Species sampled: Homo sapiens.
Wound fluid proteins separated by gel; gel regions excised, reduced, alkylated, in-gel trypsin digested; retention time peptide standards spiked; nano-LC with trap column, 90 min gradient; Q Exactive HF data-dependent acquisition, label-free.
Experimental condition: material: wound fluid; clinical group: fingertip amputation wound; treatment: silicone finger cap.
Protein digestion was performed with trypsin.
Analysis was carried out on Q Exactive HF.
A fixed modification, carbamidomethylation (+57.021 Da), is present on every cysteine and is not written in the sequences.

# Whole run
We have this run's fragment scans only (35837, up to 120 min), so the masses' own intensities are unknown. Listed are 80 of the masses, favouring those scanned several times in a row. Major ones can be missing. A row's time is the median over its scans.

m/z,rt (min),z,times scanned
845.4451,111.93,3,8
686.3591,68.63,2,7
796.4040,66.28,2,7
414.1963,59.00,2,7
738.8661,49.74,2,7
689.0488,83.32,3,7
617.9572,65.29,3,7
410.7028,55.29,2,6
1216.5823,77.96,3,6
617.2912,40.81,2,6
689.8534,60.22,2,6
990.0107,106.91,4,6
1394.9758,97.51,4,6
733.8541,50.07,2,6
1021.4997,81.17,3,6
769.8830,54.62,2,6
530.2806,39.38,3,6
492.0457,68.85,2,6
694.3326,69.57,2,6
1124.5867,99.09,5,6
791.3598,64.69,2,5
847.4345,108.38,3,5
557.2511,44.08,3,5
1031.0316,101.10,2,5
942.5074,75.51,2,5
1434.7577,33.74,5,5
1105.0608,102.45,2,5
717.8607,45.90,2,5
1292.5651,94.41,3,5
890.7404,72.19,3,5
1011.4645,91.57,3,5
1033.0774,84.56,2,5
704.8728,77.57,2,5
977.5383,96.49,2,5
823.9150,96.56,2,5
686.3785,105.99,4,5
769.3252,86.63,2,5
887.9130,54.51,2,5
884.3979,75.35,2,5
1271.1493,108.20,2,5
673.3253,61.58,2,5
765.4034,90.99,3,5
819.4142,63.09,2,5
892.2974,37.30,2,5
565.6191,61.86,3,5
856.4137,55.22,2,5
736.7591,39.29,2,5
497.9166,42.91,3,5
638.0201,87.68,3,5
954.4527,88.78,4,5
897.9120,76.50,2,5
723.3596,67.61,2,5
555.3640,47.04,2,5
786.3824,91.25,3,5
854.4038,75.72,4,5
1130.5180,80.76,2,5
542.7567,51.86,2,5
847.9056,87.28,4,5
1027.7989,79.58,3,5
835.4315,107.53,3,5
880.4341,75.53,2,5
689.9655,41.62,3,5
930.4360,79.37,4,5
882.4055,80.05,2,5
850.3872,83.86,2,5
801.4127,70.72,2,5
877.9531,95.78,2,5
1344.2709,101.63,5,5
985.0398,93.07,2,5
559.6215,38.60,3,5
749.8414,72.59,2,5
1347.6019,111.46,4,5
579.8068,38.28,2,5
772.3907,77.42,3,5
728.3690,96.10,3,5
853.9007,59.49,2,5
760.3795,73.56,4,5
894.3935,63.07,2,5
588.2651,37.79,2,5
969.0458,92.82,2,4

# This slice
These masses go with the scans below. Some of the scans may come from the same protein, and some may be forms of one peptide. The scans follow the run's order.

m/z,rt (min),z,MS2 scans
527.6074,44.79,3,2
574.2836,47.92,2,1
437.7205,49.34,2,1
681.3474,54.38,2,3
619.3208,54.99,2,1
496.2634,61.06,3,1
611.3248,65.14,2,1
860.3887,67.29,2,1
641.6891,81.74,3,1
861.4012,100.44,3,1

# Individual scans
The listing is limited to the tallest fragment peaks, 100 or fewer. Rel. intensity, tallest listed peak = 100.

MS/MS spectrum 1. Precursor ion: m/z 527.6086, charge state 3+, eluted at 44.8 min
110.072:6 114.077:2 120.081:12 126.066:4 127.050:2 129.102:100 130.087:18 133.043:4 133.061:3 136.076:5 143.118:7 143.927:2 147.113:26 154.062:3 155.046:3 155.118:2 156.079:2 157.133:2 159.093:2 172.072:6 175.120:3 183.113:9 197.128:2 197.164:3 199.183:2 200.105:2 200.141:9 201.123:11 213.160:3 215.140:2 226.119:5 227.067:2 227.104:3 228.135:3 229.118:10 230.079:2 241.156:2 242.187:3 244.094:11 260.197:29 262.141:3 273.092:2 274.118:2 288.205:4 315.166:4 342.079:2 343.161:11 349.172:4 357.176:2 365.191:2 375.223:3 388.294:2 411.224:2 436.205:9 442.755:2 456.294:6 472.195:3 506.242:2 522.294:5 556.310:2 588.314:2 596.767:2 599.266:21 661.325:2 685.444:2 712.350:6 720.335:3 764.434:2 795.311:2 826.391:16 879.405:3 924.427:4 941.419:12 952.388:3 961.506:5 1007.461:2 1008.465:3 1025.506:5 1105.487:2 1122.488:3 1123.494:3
Candidate: AKDQLTCNKFDLK
Conf.: 0.99
Interpreted peaks: 120.081 [immonium F], 129.102 [y1-H2O], 130.087 [y1-NH3], 133.043 [immonium C(cam)], 147.113 [y1], 183.113 [b2-NH3], 200.141 [b2], 242.187 [y2-H2O], 260.197 [y2], 315.166 [b3], 357.176 [int. DQL], 375.223 [y3], 522.294 [y4], 556.310 [b5], 661.325 [b11^2], 764.434 [y6], 1025.506 [y8]

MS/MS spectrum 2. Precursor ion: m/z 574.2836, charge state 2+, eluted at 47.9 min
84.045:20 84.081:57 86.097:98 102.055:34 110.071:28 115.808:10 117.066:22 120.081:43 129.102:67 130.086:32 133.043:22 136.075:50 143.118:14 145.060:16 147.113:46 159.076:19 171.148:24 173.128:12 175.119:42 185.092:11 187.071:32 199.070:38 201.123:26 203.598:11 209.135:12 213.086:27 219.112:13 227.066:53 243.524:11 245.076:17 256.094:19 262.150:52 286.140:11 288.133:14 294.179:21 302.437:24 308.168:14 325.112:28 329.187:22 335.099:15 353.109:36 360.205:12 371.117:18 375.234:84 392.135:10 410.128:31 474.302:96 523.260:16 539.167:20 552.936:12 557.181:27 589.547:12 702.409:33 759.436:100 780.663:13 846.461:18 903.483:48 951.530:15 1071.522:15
Candidate: EDGSGEVVLSR
Conf.: 0.99
Interpreted peaks: 84.045 [immonium E-H2O], 86.097 [immonium L/I], 102.055 [a1], 117.066 [int. GS-CO], 145.060 [int. GS], 159.076 [int. GE-CO], 173.128 [int. LS-CO], 175.119 [y1], 187.071 [int. GE], 201.123 [int. LS], 227.066 [b2-H2O], 245.076 [b2], 262.150 [y2], 286.140 [int. GEV], 371.117 [b4-H2O], 375.234 [y3], 474.302 [y4], 557.181 [b6-H2O], 702.409 [y6], 759.436 [y7], 846.461 [y8], 903.483 [y9]

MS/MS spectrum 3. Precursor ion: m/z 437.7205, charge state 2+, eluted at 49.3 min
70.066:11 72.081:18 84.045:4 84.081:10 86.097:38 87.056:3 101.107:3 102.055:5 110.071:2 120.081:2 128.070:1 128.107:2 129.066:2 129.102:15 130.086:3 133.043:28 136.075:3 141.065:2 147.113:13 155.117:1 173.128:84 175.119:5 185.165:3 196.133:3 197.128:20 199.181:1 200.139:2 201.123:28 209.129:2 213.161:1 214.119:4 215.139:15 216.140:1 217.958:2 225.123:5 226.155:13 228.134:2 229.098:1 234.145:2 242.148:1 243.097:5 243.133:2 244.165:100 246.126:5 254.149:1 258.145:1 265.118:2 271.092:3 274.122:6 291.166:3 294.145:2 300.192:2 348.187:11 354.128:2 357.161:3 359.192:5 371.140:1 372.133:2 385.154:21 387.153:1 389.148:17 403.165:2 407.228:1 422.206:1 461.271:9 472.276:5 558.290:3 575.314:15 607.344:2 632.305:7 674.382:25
Candidate: ELCLDPK
Conf.: 0.99
Interpreted peaks: 70.066 [immonium P], 84.045 [immonium E-H2O], 84.081 [immonium K-NH3], 86.097 [immonium L/I], 101.107 [immonium K], 102.055 [a1], 129.102 [y1-H2O], 130.086 [y1-NH3], 133.043 [immonium C(cam)], 147.113 [y1], 215.139 [a2], 225.123 [b2-H2O], 226.155 [y2-H2O], 243.133 [b2], 244.165 [y2], 359.192 [y3], 385.154 [b3-H2O], 389.148 [int. CLD], 403.165 [b3], 472.276 [y4], 632.305 [y5]

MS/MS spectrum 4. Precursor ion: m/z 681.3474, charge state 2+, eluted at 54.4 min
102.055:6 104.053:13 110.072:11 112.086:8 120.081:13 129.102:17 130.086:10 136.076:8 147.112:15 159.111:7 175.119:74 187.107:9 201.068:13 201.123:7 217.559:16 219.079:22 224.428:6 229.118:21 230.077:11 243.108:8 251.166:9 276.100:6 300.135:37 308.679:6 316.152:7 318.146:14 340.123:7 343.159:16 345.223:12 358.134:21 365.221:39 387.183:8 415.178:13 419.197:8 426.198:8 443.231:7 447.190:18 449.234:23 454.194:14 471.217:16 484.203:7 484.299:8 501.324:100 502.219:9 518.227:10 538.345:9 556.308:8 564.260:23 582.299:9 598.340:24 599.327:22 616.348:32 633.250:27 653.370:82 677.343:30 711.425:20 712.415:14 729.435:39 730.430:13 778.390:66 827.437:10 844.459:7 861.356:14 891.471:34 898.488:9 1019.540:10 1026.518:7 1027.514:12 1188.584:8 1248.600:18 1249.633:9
Candidate: MSVEADIN(+0.98)GLRR
Conf.: 0.90
Interpreted peaks: 102.055 [immonium E], 104.053 [immonium M], 112.086 [immonium R-NH3], 159.111 [int. SV-CO], 175.119 [y1], 187.107 [int. SV], 201.068 [b2-H2O], 201.123 [int. VE-CO], 219.079 [b2], 229.118 [int. VE], 300.135 [b3-H2O], 316.152 [int. SVE], 318.146 [b3], 365.221 [y6^2], 415.178 [int. VEAD], 419.197 [a4], 447.190 [b4], 484.299 [y4-NH3], 501.324 [y4], 518.227 [b5], 599.327 [y5-NH3], 616.348 [y5], 633.250 [b6], 712.415 [y6-NH3], 729.435 [y6], 827.437 [y7-NH3], 844.459 [y7], 861.356 [b8], 1027.514 [y9-NH3]

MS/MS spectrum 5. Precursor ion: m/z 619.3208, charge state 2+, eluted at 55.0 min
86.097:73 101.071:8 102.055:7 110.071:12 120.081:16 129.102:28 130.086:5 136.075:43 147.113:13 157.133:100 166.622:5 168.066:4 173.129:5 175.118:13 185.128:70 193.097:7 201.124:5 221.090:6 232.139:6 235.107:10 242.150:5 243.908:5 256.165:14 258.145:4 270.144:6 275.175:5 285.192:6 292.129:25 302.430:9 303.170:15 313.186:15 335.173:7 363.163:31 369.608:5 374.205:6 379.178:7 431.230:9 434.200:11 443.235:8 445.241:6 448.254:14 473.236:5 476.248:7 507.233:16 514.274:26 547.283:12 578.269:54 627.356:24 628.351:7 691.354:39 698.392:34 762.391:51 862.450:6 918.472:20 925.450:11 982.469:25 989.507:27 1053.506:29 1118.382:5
Candidate: AIAGYALAQM(+15.99)GR
Conf.: 0.99
Interpreted peaks: 86.097 [immonium L/I], 101.071 [immonium Q], 136.075 [immonium Y], 157.133 [a2], 175.118 [y1], 185.128 [b2], 193.097 [int. GY-CO], 221.090 [int. GY], 232.139 [y2], 235.107 [int. YA], 242.150 [int. IAG], 256.165 [b3], 285.192 [a4], 292.129 [int. AGY], 313.186 [b4], 363.163 [int. AGYA], 379.178 [y3], 443.235 [y4-CH4SO], 448.254 [a5], 476.248 [b5], 507.233 [y4], 514.274 [y5-CH4SO], 547.283 [b6], 578.269 [y5], 627.356 [y6-CH4SO], 691.354 [y6], 698.392 [y7-CH4SO], 762.391 [y7], 918.472 [y9-CH4SO], 925.450 [y8], 982.469 [y9], 989.507 [y10-CH4SO], 1053.506 [y10]

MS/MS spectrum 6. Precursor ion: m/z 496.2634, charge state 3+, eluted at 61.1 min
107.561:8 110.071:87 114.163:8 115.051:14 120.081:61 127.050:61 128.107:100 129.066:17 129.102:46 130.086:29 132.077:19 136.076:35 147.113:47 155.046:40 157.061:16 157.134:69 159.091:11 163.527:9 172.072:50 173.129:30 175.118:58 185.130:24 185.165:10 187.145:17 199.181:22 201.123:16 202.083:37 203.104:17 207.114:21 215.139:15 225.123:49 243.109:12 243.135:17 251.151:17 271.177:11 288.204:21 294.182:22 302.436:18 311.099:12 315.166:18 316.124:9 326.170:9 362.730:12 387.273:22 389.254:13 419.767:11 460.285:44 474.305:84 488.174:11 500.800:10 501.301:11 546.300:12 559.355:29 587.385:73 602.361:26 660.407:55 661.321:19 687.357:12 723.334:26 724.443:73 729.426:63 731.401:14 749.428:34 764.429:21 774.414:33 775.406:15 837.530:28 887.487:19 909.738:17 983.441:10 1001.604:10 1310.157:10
Candidate: GNSNNYLHLSVLR
Conf.: 0.99
Interpreted peaks: 110.071 [immonium H], 136.076 [immonium Y], 155.046 [b2-NH3], 172.072 [b2], 175.118 [y1], 271.177 [y2-NH3], 288.204 [y2], 316.124 [int. NSN], 362.730 [y6^2], 387.273 [y3], 474.305 [y4], 500.800 [y8^2], 501.301 [y8^2 isotope], 587.385 [y5], 724.443 [y6], 837.530 [y7]

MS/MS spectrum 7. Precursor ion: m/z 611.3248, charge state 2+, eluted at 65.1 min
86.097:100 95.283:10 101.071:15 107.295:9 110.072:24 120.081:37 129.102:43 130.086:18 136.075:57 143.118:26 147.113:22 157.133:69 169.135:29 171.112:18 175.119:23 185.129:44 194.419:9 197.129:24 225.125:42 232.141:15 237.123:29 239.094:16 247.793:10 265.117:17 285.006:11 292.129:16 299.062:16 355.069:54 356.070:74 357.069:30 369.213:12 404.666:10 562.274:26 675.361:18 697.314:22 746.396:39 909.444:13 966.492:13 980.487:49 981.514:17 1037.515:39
Relative to scan 5, this peptide measures about 15.99 Da lighter. Recurring here: that scan's b2, y1 and y2. Shifted by that mass: that scan's y5 to 562.274, y6 to 675.361, y7 to 746.396, y8 to 909.444, y9 to 966.492.
Candidate: AIAGYALAQMGR
Conf.: 0.99
Interpreted peaks: 86.097 [immonium L/I], 101.071 [immonium Q], 136.075 [immonium Y], 157.133 [a2], 175.119 [y1], 185.129 [b2], 232.141 [y2], 292.129 [int. AGY], 562.274 [y5], 675.361 [y6], 746.396 [y7], 909.444 [y8], 966.492 [y9], 1037.515 [y10]

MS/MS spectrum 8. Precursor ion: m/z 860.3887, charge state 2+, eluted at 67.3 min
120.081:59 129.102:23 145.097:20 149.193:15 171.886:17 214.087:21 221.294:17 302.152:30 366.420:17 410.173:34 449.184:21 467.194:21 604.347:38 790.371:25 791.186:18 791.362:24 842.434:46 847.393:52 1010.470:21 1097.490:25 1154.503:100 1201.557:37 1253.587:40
Candidate: ATFM(+15.99)VGSYGPRPEEY
Conf.: 0.90
Interpreted peaks: 120.081 [immonium F], 145.097 [a2], 302.152 [b3-H2O], 449.184 [b4-H2O], 467.194 [b4], 790.371 [y6], 847.393 [y7], 1097.490 [y9], 1154.503 [y10], 1253.587 [y11]

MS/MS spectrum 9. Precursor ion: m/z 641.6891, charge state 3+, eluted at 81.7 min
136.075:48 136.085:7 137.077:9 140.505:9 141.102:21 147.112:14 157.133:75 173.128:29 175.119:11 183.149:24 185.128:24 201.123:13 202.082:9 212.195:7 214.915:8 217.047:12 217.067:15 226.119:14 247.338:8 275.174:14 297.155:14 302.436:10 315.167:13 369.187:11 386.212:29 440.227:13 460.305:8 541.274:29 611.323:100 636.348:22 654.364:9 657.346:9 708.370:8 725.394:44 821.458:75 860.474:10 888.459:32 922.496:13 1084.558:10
Candidate: (+26.02)-IYHTIAYLTPLPQPNR
Conf.: 0.90
Interpreted peaks: 136.075 [immonium Y], 137.077 [immonium Y isotope], 157.133 [int. IA-CO], 175.119 [y1], 185.128 [int. IA], 226.119 [int. PQ], 275.174 [a2], 369.187 [y3-NH3], 386.212 [y3], 440.227 [b3], 541.274 [b4], 611.323 [y5], 636.348 [b5-H2O], 725.394 [b6], 821.458 [y7], 888.459 [b7], 922.496 [y8]

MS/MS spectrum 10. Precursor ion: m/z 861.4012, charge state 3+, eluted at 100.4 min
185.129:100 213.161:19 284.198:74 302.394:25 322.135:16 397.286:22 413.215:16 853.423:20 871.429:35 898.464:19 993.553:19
Candidate: unassigned

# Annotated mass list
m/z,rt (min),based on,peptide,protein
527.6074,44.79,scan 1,AKDQLTCNKFDLK,C3
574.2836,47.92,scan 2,EDGSGEVVLSR,C3
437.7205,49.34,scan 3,ELCLDPK,CXCL8
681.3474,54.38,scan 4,MSVEADIN(+0.98)GLRR,KRT14 (or a close relative)
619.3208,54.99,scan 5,AIAGYALAQM(+15.99)GR,C3
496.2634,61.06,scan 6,GNSNNYLHLSVLR,C3
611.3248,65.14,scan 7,AIAGYALAQMGR,C3
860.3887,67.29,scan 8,ATFM(+15.99)VGSYGPRPEEY,ARHGDIB
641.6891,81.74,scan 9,(+26.02)-IYHTIAYLTPLPQPNR,MGST1
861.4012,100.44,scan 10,not assigned,-

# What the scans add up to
- Scans 1, 2, 5, 6 and 7: 4 peptides of Complement C3 (C3, P01024). These scans cover residues 294-304, 450-462, 1190-1201 and 1352-1364 of its 1663 residues.